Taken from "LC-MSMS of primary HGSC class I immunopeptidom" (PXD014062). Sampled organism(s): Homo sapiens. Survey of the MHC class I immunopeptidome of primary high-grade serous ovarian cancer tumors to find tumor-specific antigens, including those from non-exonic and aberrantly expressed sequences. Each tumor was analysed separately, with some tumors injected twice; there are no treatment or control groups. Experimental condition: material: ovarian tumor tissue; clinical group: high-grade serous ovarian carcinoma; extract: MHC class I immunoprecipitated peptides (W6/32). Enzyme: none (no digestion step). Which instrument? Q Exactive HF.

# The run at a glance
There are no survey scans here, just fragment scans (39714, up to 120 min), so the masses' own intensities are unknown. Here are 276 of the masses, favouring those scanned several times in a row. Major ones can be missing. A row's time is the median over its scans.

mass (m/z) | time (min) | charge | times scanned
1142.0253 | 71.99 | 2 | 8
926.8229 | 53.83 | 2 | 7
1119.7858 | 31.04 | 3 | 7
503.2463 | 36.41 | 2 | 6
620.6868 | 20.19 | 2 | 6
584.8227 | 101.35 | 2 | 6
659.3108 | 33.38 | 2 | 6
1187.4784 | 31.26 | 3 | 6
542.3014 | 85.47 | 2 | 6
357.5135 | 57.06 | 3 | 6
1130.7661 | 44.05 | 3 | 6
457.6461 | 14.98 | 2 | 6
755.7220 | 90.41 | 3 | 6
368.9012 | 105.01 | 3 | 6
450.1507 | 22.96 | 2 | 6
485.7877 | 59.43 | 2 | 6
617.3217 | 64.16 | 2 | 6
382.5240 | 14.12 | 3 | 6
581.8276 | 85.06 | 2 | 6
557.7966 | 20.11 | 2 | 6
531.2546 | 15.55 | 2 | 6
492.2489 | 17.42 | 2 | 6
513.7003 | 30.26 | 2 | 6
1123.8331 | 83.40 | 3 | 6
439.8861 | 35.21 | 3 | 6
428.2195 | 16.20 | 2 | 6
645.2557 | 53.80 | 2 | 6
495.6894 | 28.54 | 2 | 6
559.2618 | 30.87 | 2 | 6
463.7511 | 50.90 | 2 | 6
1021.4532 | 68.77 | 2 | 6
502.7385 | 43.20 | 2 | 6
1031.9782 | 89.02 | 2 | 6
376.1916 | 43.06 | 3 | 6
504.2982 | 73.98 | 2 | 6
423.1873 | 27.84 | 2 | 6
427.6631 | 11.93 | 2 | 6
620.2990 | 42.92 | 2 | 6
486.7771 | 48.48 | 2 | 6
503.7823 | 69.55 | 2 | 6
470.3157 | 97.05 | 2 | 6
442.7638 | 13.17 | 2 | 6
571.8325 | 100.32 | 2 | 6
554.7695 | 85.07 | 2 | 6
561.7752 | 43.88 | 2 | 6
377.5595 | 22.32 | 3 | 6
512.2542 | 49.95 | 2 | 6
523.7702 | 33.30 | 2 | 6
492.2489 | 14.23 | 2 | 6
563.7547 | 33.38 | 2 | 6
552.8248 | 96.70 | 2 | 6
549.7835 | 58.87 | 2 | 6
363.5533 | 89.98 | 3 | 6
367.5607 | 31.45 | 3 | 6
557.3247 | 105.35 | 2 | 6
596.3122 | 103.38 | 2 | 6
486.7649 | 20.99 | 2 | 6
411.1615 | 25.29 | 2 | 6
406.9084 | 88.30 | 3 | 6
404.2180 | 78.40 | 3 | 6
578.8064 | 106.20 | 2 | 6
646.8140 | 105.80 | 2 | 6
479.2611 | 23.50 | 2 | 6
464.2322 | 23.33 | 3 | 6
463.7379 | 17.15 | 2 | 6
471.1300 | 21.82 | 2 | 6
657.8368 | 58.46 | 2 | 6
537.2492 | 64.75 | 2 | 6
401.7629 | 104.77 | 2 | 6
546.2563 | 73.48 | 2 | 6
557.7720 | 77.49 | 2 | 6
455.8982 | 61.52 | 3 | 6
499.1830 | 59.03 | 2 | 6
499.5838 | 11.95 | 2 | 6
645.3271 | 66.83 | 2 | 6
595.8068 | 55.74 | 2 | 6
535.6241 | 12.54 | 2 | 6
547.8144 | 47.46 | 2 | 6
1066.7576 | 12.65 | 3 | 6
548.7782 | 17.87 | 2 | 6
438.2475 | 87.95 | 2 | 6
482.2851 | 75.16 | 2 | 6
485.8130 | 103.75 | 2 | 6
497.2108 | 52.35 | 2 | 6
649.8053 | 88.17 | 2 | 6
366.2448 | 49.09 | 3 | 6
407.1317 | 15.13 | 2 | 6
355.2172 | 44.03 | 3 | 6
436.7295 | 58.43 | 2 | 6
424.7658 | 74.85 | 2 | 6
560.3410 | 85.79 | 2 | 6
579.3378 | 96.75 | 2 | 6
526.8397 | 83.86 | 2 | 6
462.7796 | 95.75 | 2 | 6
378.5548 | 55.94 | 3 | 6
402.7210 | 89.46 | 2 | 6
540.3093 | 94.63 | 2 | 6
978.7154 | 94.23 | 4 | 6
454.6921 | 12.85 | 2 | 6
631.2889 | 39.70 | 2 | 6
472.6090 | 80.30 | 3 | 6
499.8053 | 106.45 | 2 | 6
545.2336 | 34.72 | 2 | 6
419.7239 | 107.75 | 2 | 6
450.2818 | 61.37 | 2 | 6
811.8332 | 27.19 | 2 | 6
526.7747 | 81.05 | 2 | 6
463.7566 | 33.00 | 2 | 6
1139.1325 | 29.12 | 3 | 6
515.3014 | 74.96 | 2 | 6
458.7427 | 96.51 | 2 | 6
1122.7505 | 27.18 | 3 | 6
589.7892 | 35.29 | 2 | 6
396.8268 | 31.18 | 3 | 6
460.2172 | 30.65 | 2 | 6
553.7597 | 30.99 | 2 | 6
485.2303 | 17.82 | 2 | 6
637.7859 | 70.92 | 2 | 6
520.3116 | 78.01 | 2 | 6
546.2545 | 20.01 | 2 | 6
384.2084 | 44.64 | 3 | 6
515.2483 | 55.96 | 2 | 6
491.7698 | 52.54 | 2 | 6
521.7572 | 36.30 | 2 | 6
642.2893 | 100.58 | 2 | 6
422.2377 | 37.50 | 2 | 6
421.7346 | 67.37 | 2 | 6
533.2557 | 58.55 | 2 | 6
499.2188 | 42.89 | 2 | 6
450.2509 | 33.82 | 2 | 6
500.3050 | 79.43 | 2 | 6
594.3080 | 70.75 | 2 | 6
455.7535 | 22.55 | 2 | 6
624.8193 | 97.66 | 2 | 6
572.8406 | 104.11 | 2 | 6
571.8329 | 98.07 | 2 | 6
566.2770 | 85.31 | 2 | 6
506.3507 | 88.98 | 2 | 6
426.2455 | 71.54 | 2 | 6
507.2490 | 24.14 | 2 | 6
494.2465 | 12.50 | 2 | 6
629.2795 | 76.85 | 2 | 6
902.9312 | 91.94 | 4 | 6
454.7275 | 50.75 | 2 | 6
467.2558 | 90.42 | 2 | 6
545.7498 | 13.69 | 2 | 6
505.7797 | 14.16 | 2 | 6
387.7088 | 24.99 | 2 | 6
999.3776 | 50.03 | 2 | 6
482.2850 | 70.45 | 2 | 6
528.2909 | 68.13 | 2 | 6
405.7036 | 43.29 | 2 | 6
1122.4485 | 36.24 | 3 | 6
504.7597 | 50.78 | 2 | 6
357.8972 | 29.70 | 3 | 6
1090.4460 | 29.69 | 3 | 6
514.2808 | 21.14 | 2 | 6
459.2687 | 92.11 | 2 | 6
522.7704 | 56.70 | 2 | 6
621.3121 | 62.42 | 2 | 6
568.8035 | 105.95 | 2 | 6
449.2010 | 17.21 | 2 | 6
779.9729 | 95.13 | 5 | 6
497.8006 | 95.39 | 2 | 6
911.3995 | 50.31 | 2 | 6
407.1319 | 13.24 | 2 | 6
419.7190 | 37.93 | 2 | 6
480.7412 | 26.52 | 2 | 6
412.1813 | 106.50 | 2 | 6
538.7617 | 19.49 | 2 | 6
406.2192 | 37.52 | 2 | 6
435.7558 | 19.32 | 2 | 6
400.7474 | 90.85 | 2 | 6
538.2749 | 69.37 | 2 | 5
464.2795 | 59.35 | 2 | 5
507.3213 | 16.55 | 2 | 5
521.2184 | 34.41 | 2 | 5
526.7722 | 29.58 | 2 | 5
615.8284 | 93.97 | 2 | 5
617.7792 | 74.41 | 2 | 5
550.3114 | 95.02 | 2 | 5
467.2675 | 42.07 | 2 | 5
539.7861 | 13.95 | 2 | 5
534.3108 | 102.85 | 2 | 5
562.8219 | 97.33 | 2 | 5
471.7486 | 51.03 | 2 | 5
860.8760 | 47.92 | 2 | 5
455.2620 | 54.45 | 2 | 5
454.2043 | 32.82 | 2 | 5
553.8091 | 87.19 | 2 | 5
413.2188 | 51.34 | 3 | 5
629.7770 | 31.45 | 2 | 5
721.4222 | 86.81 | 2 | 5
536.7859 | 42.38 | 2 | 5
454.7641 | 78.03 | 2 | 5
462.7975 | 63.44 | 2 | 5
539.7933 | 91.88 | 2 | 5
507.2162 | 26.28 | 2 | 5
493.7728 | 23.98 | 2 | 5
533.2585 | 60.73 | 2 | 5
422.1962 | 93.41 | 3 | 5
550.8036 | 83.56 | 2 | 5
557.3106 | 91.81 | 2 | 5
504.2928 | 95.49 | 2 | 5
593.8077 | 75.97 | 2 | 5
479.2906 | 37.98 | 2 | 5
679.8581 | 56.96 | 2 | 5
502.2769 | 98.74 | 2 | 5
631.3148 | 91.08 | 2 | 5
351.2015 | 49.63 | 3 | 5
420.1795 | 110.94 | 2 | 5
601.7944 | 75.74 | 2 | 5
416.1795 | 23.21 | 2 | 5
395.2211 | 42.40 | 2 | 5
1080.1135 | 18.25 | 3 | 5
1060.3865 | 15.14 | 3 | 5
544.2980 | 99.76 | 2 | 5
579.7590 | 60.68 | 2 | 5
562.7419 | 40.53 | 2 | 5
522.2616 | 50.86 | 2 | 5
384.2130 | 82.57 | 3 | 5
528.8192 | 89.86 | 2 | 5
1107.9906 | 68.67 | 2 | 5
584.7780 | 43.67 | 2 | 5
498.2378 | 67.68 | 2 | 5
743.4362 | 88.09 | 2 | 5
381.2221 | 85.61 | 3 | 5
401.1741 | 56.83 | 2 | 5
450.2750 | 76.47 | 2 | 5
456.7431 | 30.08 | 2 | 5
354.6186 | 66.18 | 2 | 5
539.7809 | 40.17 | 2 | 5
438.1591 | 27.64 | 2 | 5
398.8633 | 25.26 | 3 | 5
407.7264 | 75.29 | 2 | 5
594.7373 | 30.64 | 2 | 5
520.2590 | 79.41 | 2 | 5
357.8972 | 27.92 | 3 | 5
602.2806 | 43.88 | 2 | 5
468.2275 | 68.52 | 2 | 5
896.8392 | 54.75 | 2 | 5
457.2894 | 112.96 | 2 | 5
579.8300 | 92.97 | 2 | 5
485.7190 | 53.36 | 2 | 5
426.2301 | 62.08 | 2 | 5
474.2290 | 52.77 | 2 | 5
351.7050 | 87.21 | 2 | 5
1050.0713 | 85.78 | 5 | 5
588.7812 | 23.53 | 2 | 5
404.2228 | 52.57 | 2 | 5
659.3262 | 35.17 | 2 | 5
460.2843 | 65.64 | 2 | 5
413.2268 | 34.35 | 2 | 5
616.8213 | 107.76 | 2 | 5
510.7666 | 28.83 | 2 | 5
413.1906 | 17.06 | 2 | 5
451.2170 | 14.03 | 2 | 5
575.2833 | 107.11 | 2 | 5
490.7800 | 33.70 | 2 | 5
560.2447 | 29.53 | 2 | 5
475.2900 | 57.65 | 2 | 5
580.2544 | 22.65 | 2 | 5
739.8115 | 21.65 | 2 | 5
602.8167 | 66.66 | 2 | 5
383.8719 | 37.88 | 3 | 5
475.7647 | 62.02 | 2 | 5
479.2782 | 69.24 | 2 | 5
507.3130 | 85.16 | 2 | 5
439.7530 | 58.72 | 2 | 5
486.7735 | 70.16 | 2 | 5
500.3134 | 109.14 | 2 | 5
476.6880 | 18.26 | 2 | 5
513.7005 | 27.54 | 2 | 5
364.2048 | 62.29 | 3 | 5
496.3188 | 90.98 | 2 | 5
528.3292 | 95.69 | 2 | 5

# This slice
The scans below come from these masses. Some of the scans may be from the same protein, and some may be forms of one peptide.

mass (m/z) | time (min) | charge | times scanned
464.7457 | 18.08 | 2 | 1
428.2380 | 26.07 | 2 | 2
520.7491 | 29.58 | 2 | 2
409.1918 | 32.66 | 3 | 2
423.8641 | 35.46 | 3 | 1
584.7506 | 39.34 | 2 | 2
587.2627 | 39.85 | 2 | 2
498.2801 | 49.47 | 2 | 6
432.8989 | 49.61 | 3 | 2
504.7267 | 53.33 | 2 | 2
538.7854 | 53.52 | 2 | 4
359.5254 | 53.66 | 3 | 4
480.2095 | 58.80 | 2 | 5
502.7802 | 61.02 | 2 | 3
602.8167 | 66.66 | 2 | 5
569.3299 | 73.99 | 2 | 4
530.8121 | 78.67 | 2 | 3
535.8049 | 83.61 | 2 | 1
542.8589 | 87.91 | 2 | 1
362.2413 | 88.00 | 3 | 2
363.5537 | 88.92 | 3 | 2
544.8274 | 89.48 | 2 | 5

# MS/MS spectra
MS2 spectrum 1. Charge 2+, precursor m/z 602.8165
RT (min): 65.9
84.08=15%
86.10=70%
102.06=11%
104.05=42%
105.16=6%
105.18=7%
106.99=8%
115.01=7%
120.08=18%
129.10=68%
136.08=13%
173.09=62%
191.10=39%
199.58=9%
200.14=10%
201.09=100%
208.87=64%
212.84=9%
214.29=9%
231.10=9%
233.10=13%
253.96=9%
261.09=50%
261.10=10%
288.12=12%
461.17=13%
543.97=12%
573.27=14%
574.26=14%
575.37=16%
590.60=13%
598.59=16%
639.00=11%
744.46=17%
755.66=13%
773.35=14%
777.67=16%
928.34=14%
Assignments: y2 at 191.10 | y7 at 744.46 | b2 at 201.09 | b4 at 461.17 | b5 at 574.26 | b7 at 773.35 | a2 at 173.09 | internal AK at 200.14 | internal EM-CO at 233.10 | internal EM at 261.09 | immonium K-NH3 at 84.08 | immonium L/I at 86.10 | immonium E at 102.06 | immonium M at 104.05
Ranking:
1) AEMELQAKLTA | 99%

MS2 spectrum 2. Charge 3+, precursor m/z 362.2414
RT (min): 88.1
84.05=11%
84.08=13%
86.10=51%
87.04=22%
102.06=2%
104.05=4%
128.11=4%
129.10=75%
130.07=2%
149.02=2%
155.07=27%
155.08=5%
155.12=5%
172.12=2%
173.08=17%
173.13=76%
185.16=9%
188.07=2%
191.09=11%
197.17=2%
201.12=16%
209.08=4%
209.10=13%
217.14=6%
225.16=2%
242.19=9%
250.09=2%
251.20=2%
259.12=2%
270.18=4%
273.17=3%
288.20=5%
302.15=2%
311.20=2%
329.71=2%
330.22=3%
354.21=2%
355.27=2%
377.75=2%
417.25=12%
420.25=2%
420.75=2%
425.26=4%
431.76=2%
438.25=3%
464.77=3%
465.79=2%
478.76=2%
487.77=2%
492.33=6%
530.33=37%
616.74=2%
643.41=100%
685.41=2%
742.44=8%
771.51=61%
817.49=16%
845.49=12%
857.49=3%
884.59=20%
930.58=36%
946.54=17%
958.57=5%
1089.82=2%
Assignments: y2 at 288.20 | y3 at 417.25 | y4 at 530.33 | y5 at 643.41 | y6 at 771.51 | y7 at 884.59 | y8^2 at 492.33 | b2 at 201.12 | y6-NH3^2 at 377.75 | a2 at 173.13 | internal IK at 242.19 | internal IKL at 355.27 | immonium E-H2O at 84.05 | immonium K-NH3 at 84.08 | immonium L/I at 86.10 | immonium E at 102.06
Ranking:
1) TVIKLIERL | 99%

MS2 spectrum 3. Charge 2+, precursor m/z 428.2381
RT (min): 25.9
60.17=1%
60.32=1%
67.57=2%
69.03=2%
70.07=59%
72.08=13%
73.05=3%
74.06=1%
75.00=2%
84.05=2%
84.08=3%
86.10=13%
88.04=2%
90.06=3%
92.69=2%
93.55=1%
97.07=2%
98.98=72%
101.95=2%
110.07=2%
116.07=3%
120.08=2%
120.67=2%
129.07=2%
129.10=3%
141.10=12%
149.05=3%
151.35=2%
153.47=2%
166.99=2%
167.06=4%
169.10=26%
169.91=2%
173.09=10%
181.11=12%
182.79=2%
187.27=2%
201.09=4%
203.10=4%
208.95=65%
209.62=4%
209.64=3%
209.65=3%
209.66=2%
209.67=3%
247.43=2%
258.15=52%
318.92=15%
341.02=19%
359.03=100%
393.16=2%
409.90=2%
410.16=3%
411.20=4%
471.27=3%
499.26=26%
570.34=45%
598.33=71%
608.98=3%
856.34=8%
Assignments: -
Ranking: unassigned

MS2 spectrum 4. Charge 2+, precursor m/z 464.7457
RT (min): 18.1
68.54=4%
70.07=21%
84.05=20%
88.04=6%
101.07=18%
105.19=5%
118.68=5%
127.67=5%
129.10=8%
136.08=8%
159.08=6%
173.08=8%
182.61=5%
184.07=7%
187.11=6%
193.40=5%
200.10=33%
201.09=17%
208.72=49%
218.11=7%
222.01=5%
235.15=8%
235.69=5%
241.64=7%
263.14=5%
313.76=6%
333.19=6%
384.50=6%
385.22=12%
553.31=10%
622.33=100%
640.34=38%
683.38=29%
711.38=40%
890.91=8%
Assignments: y2 at 218.11 | b3 at 385.22 | b4^2 at 241.64 | b5 at 553.31 | b6 at 640.34 | b7 at 711.38 | y2-H2O at 200.10 | y2-NH3 at 201.09 | b6-H2O at 622.33 | a7 at 683.38 | internal AS at 159.08 | immonium P at 70.07 | immonium E-H2O at 84.05 | immonium Q at 101.07
Ranking:
1) REVPASAQA | 95%

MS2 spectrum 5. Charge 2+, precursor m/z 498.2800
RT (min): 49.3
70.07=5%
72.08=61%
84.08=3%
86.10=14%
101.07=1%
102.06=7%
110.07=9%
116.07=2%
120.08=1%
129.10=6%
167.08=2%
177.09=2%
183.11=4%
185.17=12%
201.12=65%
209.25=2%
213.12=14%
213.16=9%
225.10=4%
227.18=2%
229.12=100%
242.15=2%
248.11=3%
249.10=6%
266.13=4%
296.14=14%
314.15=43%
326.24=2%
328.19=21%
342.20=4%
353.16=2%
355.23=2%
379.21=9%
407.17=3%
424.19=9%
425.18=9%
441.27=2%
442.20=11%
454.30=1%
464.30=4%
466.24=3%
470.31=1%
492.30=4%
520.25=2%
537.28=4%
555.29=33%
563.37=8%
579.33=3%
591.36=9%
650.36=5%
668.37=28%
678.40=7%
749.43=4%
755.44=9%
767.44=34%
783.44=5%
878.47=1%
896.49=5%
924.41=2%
Assignments: y2 at 177.09 | y3 at 314.15 | y4 at 442.20 | y5 at 555.29 | y6 at 668.37 | y7 at 767.44 | y8 at 896.49 | b2 at 229.12 | b3 at 328.19 | b4 at 441.27 | y3-H2O at 296.14 | y4-H2O at 424.19 | y4-NH3 at 425.18 | y5-H2O at 537.28 | y6-H2O at 650.36 | y7-H2O at 749.43 | y8-H2O at 878.47 | a2 at 201.12 | internal VI-CO at 185.17 | internal VI at 213.16 | internal HS at 225.10 | internal IL at 227.18 | internal LQ at 242.15 | internal QH at 266.13 | internal VIL at 326.24 | internal EVI at 342.20 | internal QHS at 353.16 | internal ILQ at 355.23 | internal LQH at 379.21 | internal VILQ at 454.30 | internal LQHS at 466.24 | internal ILQH at 492.30 | immonium V at 72.08 | immonium L/I at 86.10 | immonium Q at 101.07 | immonium E at 102.06 | immonium H at 110.07
Ranking:
1) VEVILQHSA | 99%

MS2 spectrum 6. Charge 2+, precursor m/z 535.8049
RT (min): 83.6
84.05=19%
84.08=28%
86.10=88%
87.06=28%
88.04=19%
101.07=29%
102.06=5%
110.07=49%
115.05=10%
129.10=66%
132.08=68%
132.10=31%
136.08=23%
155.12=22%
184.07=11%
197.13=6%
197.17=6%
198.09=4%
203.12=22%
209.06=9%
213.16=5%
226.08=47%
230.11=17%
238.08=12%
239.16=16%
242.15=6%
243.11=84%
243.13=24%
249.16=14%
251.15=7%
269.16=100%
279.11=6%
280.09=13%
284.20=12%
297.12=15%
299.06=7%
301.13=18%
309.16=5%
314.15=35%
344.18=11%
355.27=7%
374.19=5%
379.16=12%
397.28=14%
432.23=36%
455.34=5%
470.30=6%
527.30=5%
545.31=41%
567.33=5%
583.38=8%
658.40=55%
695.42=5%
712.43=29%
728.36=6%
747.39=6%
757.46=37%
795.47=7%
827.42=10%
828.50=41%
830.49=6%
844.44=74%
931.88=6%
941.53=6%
Assignments: y1 at 132.10 | y2 at 269.16 | y3 at 432.23 | y4 at 545.31 | y5 at 658.40 | y6 at 757.46 | y7 at 828.50 | b2 at 243.11 | b3 at 314.15 | y2-H2O at 251.15 | y4-H2O at 527.30 | b2-NH3 at 226.08 | b3-NH3 at 297.12 | a1 at 87.06 | internal VI at 213.16 | internal AVI at 284.20 | internal YH at 301.13 | internal AVIL at 397.28 | immonium Q-NH3 at 84.05 | immonium L/I at 86.10 | immonium Q at 101.07 | immonium H at 110.07 | immonium Y at 136.08
Ranking:
1) NQAVILYHL | 99%

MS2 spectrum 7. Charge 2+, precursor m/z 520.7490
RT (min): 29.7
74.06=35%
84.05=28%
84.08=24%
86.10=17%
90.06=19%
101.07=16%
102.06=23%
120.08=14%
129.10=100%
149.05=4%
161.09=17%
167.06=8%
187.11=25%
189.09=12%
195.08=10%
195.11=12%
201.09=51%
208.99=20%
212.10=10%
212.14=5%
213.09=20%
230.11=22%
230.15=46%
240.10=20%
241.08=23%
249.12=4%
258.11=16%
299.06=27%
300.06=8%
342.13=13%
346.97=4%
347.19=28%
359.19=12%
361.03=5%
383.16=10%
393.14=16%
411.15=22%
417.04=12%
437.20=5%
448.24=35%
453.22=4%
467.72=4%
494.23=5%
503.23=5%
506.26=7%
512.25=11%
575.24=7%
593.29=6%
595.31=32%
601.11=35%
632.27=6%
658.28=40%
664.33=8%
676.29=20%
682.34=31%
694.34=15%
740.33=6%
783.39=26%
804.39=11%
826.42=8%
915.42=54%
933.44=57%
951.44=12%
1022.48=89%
Assignments: y1 at 90.06 | y3 at 347.19 | y4 at 448.24 | y5 at 595.31 | y6 at 682.34 | y7 at 783.39 | b2 at 258.11 | b8 at 951.44 | y2-H2O at 201.09 | y6-H2O at 664.33 | b2-H2O at 240.10 | b2-NH3 at 241.08 | b3-NH3 at 342.13 | b5-H2O at 575.24 | b6-H2O at 676.29 | b7-H2O at 804.39 | b8-H2O at 933.44 | a1 at 101.07 | a2 at 230.11 | internal TKE at 359.19 | internal TSFT at 437.20 | internal FTKE at 506.26 | immonium T at 74.06 | immonium E-H2O at 84.05 | immonium K-NH3 at 84.08 | immonium E at 102.06 | immonium F at 120.08
Ranking:
1) QETSFTKEA | 99%

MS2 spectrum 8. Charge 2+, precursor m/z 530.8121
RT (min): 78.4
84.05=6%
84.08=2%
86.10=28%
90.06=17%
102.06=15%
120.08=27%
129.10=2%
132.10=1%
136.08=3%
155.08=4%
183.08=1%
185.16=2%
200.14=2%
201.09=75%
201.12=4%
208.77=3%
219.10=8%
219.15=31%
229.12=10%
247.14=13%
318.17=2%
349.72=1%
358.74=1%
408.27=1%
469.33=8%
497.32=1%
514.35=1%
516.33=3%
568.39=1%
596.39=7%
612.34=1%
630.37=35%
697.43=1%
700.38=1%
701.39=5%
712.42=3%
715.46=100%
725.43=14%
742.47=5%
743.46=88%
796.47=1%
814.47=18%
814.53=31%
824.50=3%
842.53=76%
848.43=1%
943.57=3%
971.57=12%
Assignments: y1 at 90.06 | y2 at 219.10 | y3 at 318.17 | y6 at 701.39 | b2 at 247.14 | b4 at 516.33 | b5 at 630.37 | b6 at 743.46 | b7 at 842.53 | b8 at 971.57 | y2-H2O at 201.09 | y7-H2O at 796.47 | a2 at 219.15 | a6 at 715.46 | a7 at 814.53 | a8 at 943.57 | internal VE-CO at 201.12 | internal VE at 229.12 | internal IRNI at 497.32 | immonium E-H2O at 84.05 | immonium L/I at 86.10 | immonium E at 102.06 | immonium F at 120.08
Ranking:
1) FVIRNIVEA | 99%

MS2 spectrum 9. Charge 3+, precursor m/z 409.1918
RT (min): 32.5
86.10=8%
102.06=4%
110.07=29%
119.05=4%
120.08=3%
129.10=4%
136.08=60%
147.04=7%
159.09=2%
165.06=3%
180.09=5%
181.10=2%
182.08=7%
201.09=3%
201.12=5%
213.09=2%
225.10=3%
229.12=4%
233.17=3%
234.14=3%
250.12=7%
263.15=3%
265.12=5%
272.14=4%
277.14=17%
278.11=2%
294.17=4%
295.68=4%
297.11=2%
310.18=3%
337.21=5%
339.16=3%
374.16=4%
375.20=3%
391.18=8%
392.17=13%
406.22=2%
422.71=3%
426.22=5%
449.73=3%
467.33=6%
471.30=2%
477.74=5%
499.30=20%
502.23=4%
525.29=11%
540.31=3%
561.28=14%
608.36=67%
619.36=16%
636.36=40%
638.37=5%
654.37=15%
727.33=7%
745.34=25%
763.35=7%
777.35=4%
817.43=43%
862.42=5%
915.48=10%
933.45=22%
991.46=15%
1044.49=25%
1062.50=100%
Assignments: y3 at 375.20 | y4 at 561.28 | y6 at 777.35 | y7 at 933.45 | y8 at 1062.50 | y2-H2O at 201.09 | y4-H2O^2 at 272.14 | y8-H2O at 1044.49 | a2 at 265.12 | internal ERSE at 502.23 | immonium E at 102.06 | immonium Y at 136.08 | immonium W at 159.09
Ranking:
1) YERSEWREA | 99%

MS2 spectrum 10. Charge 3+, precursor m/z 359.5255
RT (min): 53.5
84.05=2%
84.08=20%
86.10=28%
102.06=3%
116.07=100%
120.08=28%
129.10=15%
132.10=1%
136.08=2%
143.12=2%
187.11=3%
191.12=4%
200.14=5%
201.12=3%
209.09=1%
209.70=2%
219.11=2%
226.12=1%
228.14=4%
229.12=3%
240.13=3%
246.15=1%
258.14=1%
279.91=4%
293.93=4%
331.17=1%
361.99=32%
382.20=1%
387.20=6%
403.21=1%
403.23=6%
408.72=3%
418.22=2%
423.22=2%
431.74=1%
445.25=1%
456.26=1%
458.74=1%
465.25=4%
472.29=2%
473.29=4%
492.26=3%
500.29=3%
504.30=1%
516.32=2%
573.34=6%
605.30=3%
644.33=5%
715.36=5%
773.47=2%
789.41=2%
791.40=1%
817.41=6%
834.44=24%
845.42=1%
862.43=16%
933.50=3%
Assignments: y1 at 116.07 | b2 at 258.14 | b5 at 644.33 | b6 at 791.40 | b7 at 862.43 | b2-H2O at 240.13 | b6-H2O^2 at 387.20 | a7 at 834.44 | internal FA-CO at 191.12 | internal FA at 219.11 | immonium E-H2O at 84.05 | immonium K-NH3 at 84.08 | immonium E at 102.06 | immonium F at 120.08
Ranking:
1) KEKEEFAVP | 99%

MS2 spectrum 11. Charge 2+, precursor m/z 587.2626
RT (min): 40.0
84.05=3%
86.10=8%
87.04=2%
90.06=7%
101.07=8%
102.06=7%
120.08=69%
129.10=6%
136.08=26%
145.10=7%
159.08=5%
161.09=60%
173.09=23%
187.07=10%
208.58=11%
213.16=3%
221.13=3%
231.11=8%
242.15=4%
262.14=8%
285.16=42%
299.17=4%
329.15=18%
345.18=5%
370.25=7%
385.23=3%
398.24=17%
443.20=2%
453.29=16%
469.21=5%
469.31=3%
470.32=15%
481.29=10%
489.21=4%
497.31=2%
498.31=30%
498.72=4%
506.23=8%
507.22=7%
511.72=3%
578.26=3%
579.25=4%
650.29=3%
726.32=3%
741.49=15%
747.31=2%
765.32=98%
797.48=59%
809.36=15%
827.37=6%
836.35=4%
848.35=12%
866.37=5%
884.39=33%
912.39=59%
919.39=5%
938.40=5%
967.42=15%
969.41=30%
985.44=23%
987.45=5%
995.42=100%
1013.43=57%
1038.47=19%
Assignments: y1 at 90.06 | y2 at 161.09 | y3 at 262.14 | y9 at 987.45 | b2 at 187.07 | b4 at 506.23 | b6 at 650.29 | b7 at 765.32 | b8 at 912.39 | b9 at 1013.43 | b9^2 at 507.22 | b4-NH3 at 489.21 | b7-H2O at 747.31 | b9-H2O at 995.42 | a2 at 159.08 | a8 at 884.39 | a9 at 985.44 | precursor-H2O^2 at 578.26 | internal TA-CO at 145.10 | internal TA at 173.09 | immonium E-H2O at 84.05 | immonium E at 102.06 | immonium F at 120.08 | immonium Y at 136.08
Ranking:
1) GEYRGSDFTAA | 99%

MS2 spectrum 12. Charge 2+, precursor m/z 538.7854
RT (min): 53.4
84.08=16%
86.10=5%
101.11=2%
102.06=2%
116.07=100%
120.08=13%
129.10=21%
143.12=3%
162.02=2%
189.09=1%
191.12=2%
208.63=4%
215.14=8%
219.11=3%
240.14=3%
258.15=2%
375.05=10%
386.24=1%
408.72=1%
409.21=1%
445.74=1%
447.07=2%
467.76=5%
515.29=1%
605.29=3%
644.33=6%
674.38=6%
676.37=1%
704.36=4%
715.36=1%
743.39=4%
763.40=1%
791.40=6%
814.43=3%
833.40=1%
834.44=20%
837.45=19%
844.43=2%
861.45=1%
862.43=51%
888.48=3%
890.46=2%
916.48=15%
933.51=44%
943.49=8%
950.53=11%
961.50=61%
The same neutral mass as scan 10, in a different charge state and at about the same time. Shared peaks include scan 10's b2, b5, b6, b7 and y1.
Assignments: y1 at 116.07 | y2 at 215.14 | b2 at 258.15 | b3 at 386.24 | b4 at 515.29 | b5 at 644.33 | b6 at 791.40 | b7 at 862.43 | b8 at 961.50 | b2-H2O at 240.14 | b7-H2O at 844.43 | b8-H2O at 943.49 | a1 at 101.11 | a6 at 763.40 | a7 at 834.44 | a8 at 933.51 | internal FA-CO at 191.12 | internal FA at 219.11 | immonium K-NH3 at 84.08 | immonium E at 102.06 | immonium F at 120.08
Ranking:
1) KEKEEFAVP | 99%

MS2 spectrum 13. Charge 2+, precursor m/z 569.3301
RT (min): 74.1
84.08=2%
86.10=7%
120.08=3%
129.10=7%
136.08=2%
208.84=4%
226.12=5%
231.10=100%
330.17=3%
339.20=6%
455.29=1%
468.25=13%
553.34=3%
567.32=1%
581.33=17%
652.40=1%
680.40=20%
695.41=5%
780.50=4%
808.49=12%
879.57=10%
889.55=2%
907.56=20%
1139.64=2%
Assignments: y6 at 680.40 | y7 at 808.49 | y8 at 907.56 | b2 at 231.10 | b3 at 330.17 | y8-H2O at 889.55 | immonium K-NH3 at 84.08 | immonium L/I at 86.10 | immonium Y at 136.08
Ranking:
1) TEVKGKLYSI | 90%

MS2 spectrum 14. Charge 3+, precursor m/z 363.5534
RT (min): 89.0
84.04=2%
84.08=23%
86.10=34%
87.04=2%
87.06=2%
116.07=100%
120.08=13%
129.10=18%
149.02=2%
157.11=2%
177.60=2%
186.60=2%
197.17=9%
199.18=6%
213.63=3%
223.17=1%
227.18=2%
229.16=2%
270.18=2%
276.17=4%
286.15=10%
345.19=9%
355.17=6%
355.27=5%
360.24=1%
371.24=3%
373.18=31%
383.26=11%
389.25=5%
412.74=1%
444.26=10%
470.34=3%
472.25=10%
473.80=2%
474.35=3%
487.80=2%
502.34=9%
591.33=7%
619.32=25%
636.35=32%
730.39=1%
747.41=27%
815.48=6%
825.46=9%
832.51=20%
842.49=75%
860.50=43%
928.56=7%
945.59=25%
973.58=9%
Assignments: y1 at 116.07 | y2 at 229.16 | y4 at 470.34 | b2 at 286.15 | b3 at 373.18 | b4 at 472.25 | b5 at 619.32 | b6 at 747.41 | b7 at 860.50 | b8 at 973.58 | b3-H2O at 355.17 | b6-NH3 at 730.39 | b7-H2O at 842.49 | a3 at 345.19 | a4 at 444.26 | a5 at 591.33 | a7 at 832.51 | a8 at 945.59 | internal LL-CO at 199.18 | internal LL at 227.18 | internal FK at 276.17 | internal KLL at 355.27 | internal FKL at 389.25 | internal FKLL at 502.34 | immonium E-H2O at 84.04 | immonium K-NH3 at 84.08 | immonium L/I at 86.10 | immonium F at 120.08
Ranking:
1) RESVFKLLP | 99%

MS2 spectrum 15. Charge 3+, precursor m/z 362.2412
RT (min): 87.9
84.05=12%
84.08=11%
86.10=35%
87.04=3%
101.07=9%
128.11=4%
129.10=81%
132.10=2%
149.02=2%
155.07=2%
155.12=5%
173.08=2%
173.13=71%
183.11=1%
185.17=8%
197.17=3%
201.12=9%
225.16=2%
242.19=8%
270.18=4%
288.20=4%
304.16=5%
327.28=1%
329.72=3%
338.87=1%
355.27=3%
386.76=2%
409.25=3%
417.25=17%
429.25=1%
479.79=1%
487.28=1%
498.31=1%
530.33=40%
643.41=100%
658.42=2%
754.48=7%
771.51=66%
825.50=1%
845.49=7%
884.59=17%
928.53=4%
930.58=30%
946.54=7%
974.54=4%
Same precursor as scan 2 and at about the same time. Recurring here: that scan's b2, y2, y3, y4, y5, y6 and y7.
Assignments: y1 at 132.10 | y2 at 288.20 | y3 at 417.25 | y4 at 530.33 | y5 at 643.41 | y6 at 771.51 | y7 at 884.59 | b2 at 201.12 | y6-NH3 at 754.48 | b2-H2O at 183.11 | a2 at 173.13 | internal IK at 242.19 | internal IKL at 355.27 | immonium E-H2O at 84.05 | immonium K-NH3 at 84.08 | immonium L/I at 86.10
Ranking:
1) TVIKLIERL | 99%

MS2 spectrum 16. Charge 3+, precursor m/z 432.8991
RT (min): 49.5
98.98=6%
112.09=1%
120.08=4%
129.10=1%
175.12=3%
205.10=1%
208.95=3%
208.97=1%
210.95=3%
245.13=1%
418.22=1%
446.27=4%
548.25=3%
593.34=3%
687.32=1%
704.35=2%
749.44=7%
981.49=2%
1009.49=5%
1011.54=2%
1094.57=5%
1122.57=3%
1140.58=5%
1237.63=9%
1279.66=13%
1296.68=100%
Assignments: y1 at 175.12 | y4 at 446.27 | y5 at 593.34 | y6 at 749.44 | y8 at 1011.54 | y9 at 1140.58 | b4 at 548.25 | b5 at 704.35 | b8 at 1009.49 | b9 at 1122.57 | b5-NH3 at 687.32 | a8 at 981.49 | a9 at 1094.57 | precursor at 1296.68 | immonium R-NH3 at 112.09 | immonium F at 120.08
Ranking:
1) REFDRFGTIR | 99%

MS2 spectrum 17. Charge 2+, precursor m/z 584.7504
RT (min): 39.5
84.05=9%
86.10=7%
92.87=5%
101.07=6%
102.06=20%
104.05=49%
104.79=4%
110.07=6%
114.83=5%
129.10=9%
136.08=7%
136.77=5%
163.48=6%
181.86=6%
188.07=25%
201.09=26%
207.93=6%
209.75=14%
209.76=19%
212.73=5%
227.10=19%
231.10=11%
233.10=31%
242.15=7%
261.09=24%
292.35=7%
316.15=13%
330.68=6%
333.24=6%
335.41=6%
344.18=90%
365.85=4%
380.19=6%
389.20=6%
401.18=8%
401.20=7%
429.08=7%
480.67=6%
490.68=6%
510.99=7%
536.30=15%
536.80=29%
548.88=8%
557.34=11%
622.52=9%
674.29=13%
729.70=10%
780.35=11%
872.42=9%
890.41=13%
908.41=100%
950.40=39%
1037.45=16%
Assignments: y6 at 780.35 | y7 at 908.41 | y8 at 1037.45 | b2 at 261.09 | b5 at 674.29 | b7 at 950.40 | y2-H2O at 201.09 | y7-H2O at 890.41 | a2 at 233.10 | immonium E-H2O at 84.05 | immonium Q at 101.07 | immonium E at 102.06 | immonium M at 104.05
Ranking:
1) MEQERFEEA | 99%

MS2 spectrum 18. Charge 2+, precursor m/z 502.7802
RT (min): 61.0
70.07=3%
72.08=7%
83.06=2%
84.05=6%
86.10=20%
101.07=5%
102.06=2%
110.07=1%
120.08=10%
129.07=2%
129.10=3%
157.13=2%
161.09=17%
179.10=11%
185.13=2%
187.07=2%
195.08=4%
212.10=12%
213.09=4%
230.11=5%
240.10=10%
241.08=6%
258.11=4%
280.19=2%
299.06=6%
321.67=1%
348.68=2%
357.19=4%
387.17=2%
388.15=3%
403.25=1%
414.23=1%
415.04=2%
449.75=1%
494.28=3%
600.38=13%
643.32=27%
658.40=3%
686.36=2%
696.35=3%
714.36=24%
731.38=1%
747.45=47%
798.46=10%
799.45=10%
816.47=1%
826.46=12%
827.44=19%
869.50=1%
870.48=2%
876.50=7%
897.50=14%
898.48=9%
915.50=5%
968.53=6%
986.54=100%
Assignments: y2 at 161.09 | y6 at 600.38 | y7 at 747.45 | y8 at 876.50 | b2 at 258.11 | b6 at 731.38 | b8 at 915.50 | b2-H2O at 240.10 | b2-NH3 at 241.08 | b3-H2O at 387.17 | b3-NH3 at 388.15 | b5-NH3 at 643.32 | b5-H2O^2 at 321.67 | b6-NH3 at 714.36 | b6-H2O^2 at 357.19 | b7-H2O at 826.46 | b7-NH3 at 827.44 | b8-H2O at 897.50 | b8-NH3 at 898.48 | a1 at 101.07 | a2 at 230.11 | internal AL-CO at 157.13 | internal AL at 185.13 | internal FVR at 403.25 | immonium V at 72.08 | immonium E-H2O at 84.05 | immonium L/I at 86.10 | immonium E at 102.06 | immonium F at 120.08
Ranking:
1) QEFVRALAA | 99%

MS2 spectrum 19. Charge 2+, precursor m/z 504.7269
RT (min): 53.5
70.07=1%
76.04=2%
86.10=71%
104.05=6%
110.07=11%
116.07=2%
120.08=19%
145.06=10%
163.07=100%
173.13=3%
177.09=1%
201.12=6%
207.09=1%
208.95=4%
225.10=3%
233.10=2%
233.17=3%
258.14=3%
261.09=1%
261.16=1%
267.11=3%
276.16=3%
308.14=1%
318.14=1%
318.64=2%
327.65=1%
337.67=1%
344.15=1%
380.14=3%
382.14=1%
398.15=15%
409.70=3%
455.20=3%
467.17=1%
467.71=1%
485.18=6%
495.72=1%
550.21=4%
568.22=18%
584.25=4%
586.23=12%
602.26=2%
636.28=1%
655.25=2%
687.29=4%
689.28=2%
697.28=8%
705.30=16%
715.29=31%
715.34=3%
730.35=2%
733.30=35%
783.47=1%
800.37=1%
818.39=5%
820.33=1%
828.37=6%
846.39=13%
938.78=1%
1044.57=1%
Assignments: y1 at 76.04 | y2 at 163.07 | y3 at 276.16 | b2 at 261.09 | b3 at 398.15 | b4 at 485.18 | b5 at 586.23 | b6 at 733.30 | b7 at 846.39 | y2-H2O at 145.06 | y3-H2O at 258.14 | y7-H2O at 730.35 | b3-H2O at 380.14 | b4-H2O at 467.17 | b5-H2O at 568.22 | b6-H2O at 715.29 | b7-H2O at 828.37 | a2 at 233.10 | a6 at 705.30 | a7 at 818.39 | precursor-H2O^2 at 495.72 | internal LS-CO at 173.13 | internal LS at 201.12 | internal HS-H2O at 207.09 | internal HS at 225.10 | internal FL-CO at 233.17 | internal FL at 261.16 | internal EH at 267.11 | immonium L/I at 86.10 | immonium M at 104.05 | immonium H at 110.07 | immonium F at 120.08
Ranking:
1) MEHSTFLSG | 99%

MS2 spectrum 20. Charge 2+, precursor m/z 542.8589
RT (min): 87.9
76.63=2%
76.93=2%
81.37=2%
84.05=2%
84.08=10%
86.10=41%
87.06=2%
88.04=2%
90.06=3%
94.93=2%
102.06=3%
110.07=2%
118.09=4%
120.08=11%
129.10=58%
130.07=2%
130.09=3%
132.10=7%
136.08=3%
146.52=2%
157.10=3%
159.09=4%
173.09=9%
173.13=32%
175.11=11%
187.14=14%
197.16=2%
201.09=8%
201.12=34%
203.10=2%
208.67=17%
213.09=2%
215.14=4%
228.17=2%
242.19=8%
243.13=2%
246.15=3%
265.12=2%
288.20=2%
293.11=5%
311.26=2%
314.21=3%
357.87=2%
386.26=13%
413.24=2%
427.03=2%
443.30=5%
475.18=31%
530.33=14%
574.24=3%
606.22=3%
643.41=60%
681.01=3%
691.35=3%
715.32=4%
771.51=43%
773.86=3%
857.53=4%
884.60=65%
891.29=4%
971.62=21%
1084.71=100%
Same neutral mass as scan 2, at another charge and at about the same time. Recurring here: that scan's b2, y2, y4, y5, y6 and y7.
Assignments: y1 at 132.10 | y2 at 288.20 | y4 at 530.33 | y5 at 643.41 | y6 at 771.51 | y6^2 at 386.26 | y7 at 884.60 | b2 at 201.12 | b3 at 314.21 | a2 at 173.13 | precursor at 1084.71 | internal IE-CO at 215.14 | internal IK at 242.19 | internal IE at 243.13 | immonium E-H2O at 84.05 | immonium K-NH3 at 84.08 | immonium L/I at 86.10 | immonium E at 102.06
Ranking:
1) TVIKLIERL | 99%

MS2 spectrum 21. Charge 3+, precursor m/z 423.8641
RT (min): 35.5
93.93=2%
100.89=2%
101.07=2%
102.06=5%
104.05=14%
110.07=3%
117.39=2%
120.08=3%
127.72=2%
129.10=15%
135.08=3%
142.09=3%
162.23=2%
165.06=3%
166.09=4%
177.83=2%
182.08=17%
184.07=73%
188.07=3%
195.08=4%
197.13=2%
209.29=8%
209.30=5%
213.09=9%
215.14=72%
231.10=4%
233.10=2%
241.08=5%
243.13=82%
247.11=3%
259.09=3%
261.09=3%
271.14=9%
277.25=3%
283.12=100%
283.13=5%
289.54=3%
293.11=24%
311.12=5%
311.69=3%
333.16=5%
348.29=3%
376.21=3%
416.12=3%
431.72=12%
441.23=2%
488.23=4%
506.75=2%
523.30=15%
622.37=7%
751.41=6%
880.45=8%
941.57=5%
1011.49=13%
Assignments: y1 at 182.08 | y4 at 523.30 | y5 at 622.37 | y5^2 at 311.69 | y6 at 751.41 | y6^2 at 376.21 | y7 at 880.45 | y8 at 1011.49 | b2 at 259.09 | y7-H2O^2 at 431.72 | b2-H2O at 241.08 | a1 at 102.06 | a2 at 231.10 | immonium M at 104.05
Ranking:
1) EEMEEVGKRY | 99%

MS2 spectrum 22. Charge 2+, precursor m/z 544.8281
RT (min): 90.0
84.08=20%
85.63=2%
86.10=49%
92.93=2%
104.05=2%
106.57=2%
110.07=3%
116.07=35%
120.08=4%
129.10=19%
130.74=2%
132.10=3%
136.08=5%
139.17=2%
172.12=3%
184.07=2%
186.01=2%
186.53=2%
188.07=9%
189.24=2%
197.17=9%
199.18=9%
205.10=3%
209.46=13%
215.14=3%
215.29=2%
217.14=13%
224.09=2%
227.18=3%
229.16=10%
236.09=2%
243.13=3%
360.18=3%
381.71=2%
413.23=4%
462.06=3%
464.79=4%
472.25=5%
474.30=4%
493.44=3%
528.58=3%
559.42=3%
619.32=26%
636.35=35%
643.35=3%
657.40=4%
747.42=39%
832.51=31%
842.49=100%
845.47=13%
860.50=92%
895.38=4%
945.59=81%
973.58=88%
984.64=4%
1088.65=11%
Same neutral mass as scan 14, in a different charge state. The peaks in common include that scan's b4, b5, b6, b7, b8, y1 and y2.
Assignments: y1 at 116.07 | y2 at 229.16 | b4 at 472.25 | b5 at 619.32 | b6 at 747.42 | b7 at 860.50 | b8 at 973.58 | b7-H2O at 842.49 | a7 at 832.51 | a8 at 945.59 | precursor at 1088.65 | internal LL-CO at 199.18 | internal LL at 227.18 | immonium K-NH3 at 84.08 | immonium L/I at 86.10 | immonium F at 120.08
Ranking:
1) RESVFKLLP | 95%

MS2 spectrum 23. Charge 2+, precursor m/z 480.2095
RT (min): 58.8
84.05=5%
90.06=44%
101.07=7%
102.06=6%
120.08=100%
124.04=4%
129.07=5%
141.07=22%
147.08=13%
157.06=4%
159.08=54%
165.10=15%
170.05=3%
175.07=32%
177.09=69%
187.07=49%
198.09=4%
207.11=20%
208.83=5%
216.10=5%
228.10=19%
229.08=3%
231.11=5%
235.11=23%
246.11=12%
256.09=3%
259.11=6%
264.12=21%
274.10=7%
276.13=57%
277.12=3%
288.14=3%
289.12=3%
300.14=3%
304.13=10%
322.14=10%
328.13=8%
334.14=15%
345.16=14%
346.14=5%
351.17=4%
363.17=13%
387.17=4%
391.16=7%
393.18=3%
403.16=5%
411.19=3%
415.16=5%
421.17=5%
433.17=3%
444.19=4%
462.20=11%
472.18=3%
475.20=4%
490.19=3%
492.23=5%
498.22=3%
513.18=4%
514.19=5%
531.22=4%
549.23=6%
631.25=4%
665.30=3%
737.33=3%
Assignments: y1 at 90.06 | y2 at 177.09 | y3 at 264.12 | y4 at 411.19 | y5 at 498.22 | b2 at 187.07 | b3 at 334.14 | b4 at 462.20 | b5 at 549.23 | y3-H2O at 246.11 | y4-H2O at 393.18 | b4-H2O at 444.19 | b5-H2O at 531.22 | a2 at 159.08 | internal SS-CO at 147.08 | internal SS-H2O at 157.06 | internal SS at 175.07 | internal QS-H2O at 198.09 | internal SF-CO at 207.11 | internal QS at 216.10 | internal SF at 235.11 | internal EF-H2O at 259.11 | internal FQ at 276.13 | internal EF at 277.12 | internal SFS-H2O at 304.13 | internal SFS at 322.14 | internal FQS-H2O at 345.16 | internal FQS at 363.17 | immonium E-H2O at 84.05 | immonium Q at 101.07 | immonium E at 102.06 | immonium F at 120.08
Ranking:
1) GEFQSFSSA | 99%

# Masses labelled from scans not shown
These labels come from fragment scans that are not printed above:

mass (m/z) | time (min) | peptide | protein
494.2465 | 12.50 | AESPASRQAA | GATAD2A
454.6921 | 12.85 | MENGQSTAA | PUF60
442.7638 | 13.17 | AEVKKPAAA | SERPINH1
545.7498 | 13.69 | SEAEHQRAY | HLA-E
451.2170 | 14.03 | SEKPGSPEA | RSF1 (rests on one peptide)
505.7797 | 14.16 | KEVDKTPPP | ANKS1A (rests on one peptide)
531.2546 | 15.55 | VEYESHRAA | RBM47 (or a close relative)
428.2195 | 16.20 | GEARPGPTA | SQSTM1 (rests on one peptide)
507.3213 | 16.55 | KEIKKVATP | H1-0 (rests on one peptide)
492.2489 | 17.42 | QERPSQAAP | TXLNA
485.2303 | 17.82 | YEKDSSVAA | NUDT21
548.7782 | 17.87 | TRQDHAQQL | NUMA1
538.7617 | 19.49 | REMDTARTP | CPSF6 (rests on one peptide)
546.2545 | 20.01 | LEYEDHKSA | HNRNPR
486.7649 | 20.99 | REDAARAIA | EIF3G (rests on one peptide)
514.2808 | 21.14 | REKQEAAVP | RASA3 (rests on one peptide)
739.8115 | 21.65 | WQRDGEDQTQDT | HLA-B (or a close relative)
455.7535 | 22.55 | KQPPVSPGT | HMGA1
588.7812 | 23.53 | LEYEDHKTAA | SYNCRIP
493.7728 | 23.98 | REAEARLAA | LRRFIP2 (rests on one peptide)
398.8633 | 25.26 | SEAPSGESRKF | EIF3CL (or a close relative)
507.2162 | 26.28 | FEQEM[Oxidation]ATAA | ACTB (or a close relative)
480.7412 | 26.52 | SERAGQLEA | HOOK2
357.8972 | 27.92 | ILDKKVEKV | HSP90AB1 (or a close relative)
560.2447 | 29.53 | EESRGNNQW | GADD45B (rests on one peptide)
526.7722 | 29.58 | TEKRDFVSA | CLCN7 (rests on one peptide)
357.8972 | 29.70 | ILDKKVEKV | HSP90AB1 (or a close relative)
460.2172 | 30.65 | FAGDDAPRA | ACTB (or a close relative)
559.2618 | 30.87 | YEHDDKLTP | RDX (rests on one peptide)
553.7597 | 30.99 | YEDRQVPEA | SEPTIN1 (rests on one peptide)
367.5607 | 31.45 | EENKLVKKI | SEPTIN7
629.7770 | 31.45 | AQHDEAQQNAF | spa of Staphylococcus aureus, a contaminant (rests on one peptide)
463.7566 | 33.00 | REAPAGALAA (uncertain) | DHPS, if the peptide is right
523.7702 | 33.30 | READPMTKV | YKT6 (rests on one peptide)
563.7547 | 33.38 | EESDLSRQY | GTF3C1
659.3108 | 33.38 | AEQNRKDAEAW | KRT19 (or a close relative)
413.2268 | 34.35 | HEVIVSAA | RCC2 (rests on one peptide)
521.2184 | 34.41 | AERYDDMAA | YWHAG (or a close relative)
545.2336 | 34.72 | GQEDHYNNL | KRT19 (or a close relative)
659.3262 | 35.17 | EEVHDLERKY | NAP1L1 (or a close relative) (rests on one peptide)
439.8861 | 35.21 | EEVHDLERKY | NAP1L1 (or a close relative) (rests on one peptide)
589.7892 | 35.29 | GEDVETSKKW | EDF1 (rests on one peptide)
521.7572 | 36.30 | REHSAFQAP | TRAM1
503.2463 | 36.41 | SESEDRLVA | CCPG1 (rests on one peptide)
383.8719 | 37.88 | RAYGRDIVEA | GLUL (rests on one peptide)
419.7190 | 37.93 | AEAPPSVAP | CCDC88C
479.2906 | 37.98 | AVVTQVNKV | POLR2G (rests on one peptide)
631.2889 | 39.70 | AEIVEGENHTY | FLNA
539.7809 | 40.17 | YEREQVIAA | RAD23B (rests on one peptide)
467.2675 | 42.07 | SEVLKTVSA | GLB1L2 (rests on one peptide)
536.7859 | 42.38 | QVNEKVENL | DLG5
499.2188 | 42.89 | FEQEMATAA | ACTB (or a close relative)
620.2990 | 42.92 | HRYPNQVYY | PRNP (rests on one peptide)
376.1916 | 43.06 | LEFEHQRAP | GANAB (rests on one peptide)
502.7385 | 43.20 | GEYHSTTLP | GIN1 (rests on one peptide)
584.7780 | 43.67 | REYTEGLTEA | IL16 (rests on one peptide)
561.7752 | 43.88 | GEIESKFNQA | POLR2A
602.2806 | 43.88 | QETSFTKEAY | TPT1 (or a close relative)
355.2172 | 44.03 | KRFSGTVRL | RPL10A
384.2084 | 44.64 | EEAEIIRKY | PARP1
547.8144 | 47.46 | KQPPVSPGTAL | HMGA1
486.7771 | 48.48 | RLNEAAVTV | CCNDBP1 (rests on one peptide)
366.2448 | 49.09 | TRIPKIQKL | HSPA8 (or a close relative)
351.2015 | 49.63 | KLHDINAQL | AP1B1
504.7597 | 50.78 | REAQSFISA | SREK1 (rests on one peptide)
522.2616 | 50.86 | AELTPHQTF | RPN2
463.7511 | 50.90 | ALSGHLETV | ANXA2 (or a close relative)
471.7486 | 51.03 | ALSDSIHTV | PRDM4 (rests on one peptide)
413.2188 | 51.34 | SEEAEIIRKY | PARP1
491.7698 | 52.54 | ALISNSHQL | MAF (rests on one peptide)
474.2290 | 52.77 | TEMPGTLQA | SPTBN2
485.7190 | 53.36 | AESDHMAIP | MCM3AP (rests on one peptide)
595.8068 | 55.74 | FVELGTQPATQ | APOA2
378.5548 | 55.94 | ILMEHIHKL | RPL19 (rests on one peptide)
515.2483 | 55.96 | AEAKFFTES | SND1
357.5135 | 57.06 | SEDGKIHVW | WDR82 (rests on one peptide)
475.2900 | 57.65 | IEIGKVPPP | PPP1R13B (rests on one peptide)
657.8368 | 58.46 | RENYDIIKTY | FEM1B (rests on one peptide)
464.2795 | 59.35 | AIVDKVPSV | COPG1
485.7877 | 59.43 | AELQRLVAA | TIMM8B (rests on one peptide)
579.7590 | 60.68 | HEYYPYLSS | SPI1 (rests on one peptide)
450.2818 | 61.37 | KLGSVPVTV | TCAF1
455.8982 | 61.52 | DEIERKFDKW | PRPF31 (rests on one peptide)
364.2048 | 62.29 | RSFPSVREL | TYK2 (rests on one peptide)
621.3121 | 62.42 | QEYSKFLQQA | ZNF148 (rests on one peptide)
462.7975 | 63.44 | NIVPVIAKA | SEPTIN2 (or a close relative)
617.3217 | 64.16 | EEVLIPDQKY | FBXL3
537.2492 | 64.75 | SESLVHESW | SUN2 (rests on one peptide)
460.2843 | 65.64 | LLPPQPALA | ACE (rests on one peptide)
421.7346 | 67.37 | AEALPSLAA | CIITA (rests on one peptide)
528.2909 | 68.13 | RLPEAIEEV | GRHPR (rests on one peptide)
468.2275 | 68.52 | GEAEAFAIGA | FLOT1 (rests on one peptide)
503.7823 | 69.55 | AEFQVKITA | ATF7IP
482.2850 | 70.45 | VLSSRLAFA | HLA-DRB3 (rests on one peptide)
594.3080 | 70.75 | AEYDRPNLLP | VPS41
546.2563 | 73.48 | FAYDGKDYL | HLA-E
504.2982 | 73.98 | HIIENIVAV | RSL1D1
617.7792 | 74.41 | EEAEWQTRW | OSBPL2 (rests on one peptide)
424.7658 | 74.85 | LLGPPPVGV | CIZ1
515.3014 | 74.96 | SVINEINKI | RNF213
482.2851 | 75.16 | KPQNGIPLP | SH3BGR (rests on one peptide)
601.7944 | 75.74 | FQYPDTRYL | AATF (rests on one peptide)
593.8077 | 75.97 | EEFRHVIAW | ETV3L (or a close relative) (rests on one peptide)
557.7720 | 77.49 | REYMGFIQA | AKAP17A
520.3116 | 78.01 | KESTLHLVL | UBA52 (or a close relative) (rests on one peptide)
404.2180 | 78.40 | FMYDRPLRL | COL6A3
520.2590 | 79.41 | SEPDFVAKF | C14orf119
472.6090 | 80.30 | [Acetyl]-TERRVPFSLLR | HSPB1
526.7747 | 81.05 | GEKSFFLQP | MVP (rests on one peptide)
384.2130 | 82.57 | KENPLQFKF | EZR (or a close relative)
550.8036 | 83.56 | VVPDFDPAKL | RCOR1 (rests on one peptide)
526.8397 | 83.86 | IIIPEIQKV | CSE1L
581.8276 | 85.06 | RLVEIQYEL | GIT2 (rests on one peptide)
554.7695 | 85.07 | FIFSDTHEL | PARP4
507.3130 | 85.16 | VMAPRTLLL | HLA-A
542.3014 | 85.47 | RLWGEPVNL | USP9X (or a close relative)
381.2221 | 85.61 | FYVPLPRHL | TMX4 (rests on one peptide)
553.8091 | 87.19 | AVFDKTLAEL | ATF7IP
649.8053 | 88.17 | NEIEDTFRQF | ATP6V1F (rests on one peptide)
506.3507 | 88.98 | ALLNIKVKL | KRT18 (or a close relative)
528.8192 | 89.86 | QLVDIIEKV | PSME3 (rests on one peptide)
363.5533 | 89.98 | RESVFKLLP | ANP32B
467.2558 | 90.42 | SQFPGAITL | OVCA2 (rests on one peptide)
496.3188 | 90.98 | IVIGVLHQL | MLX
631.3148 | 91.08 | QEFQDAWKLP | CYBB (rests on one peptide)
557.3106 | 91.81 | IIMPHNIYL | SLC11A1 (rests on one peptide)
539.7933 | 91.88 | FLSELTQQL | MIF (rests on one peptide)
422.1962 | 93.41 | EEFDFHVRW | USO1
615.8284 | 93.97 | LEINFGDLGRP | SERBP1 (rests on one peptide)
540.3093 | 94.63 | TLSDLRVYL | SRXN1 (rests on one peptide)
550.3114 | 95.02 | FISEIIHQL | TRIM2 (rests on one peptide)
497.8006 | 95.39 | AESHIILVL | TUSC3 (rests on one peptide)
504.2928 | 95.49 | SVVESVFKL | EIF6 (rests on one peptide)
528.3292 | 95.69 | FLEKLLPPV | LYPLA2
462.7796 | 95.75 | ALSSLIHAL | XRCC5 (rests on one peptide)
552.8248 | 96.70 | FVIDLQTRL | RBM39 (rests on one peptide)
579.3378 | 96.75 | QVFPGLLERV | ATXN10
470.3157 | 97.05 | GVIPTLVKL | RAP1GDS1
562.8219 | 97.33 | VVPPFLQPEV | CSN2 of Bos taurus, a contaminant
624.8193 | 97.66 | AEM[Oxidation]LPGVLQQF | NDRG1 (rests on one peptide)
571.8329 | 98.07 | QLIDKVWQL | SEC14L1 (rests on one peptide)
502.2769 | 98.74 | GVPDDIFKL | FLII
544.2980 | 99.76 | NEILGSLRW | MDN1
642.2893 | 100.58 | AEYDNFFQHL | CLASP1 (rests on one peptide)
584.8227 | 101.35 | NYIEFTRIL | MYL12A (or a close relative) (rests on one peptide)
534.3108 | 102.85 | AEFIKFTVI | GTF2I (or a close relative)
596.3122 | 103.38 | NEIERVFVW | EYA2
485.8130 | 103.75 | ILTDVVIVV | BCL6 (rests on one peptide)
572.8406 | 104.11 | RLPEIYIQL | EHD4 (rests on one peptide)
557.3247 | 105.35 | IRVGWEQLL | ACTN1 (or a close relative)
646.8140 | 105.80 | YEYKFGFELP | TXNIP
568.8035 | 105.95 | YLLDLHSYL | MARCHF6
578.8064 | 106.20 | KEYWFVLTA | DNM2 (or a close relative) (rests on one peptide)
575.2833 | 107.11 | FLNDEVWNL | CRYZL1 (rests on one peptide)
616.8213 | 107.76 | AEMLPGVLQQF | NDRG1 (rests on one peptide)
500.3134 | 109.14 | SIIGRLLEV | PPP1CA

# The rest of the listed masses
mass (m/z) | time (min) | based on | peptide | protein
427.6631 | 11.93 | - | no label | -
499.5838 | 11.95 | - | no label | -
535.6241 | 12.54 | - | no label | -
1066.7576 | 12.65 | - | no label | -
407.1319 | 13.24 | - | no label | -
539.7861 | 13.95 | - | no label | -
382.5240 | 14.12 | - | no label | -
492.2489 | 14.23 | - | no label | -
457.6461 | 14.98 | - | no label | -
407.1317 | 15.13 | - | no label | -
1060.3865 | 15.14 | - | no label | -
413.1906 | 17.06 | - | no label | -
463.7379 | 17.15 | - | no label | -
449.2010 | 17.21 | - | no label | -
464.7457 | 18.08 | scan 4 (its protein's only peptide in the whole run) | REVPASAQA | KAT5 (rests on one peptide)
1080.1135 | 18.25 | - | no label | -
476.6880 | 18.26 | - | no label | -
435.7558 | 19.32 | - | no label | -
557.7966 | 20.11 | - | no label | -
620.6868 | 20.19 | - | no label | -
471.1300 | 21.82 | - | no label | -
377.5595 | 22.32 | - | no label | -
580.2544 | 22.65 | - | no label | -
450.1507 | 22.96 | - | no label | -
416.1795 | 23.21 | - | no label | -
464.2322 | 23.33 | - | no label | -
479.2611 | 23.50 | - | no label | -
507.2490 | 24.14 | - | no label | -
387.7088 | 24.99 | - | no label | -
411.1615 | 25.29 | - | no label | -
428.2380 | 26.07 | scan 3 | no label | -
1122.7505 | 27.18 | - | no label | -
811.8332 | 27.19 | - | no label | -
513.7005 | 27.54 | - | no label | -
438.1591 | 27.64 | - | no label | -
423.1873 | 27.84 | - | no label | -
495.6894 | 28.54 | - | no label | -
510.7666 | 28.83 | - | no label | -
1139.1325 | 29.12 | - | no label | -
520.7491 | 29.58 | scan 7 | QETSFTKEA | TPT1 (or a close relative)
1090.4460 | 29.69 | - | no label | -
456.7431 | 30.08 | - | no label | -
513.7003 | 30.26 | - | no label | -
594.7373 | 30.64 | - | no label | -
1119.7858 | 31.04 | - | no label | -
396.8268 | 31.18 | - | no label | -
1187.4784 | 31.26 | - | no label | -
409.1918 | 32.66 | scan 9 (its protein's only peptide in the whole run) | YERSEWREA | ABR (rests on one peptide)
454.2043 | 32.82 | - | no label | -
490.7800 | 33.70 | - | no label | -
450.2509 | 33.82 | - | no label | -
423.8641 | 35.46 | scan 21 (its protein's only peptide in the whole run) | EEMEEVGKRY | EFCAB12 (rests on one peptide)
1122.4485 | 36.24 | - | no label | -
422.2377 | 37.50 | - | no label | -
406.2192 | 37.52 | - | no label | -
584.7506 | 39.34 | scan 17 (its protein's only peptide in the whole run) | MEQERFEEA | CLUAP1 (rests on one peptide)
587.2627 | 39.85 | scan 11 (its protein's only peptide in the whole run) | GEYRGSDFTAA | TOMM40 (rests on one peptide)
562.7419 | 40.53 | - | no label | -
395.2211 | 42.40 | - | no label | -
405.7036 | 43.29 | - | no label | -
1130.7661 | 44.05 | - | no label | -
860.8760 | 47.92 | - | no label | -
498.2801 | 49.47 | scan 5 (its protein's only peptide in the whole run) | VEVILQHSA | LAMB1 (rests on one peptide)
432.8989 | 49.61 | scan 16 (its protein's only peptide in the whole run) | REFDRFGTIR | RBM15 (rests on one peptide)
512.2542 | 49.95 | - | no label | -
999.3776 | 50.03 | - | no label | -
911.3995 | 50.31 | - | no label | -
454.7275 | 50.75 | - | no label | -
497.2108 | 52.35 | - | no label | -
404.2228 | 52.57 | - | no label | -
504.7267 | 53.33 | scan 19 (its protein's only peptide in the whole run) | MEHSTFLSG | CD3D (rests on one peptide)
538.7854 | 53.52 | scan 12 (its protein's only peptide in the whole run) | KEKEEFAVP | UBQLN1 (or a close relative) (rests on one peptide)
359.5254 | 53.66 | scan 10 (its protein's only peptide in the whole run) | KEKEEFAVP | UBQLN1 (or a close relative) (rests on one peptide)
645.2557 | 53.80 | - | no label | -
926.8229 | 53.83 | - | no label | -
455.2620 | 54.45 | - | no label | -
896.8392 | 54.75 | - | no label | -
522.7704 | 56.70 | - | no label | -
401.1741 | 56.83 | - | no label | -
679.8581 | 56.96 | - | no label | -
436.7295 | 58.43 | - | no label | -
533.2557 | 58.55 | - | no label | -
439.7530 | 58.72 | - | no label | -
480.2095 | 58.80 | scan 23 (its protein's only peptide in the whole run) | GEFQSFSSA | C7 (rests on one peptide)
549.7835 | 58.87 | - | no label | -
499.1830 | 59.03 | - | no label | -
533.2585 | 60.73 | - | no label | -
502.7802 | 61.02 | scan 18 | QEFVRALAA | RPS19
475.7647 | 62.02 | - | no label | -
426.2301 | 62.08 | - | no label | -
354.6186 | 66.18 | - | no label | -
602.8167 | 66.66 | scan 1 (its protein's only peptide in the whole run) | AEMELQAKLTA | TGIF1 (rests on one peptide)
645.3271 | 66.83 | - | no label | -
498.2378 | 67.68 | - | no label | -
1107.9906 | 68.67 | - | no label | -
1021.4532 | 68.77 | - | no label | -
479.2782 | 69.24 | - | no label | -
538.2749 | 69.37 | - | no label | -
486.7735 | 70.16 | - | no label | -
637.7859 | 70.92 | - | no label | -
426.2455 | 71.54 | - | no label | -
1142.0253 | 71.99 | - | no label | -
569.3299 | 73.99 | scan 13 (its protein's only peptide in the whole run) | TEVKGKLYSI | KLHL11 (rests on one peptide)
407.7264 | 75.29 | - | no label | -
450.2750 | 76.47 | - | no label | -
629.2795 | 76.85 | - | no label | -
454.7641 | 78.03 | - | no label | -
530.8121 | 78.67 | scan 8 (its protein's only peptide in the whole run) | FVIRNIVEA | RPS26 (or a close relative) (rests on one peptide)
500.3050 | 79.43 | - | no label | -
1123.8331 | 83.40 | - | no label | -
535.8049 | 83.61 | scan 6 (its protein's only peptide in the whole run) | NQAVILYHL | CNOT10 (rests on one peptide)
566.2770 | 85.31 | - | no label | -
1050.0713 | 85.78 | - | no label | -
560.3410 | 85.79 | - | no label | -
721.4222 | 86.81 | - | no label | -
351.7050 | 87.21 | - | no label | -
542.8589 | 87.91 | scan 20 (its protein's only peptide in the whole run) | TVIKLIERL | SOS1 (rests on one peptide)
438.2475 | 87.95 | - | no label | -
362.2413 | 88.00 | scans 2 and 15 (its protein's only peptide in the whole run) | TVIKLIERL | SOS1 (rests on one peptide)
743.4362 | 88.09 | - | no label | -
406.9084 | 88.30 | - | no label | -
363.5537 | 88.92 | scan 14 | RESVFKLLP | ANP32B
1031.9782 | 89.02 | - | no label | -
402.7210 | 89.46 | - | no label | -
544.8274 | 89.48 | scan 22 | RESVFKLLP | ANP32B
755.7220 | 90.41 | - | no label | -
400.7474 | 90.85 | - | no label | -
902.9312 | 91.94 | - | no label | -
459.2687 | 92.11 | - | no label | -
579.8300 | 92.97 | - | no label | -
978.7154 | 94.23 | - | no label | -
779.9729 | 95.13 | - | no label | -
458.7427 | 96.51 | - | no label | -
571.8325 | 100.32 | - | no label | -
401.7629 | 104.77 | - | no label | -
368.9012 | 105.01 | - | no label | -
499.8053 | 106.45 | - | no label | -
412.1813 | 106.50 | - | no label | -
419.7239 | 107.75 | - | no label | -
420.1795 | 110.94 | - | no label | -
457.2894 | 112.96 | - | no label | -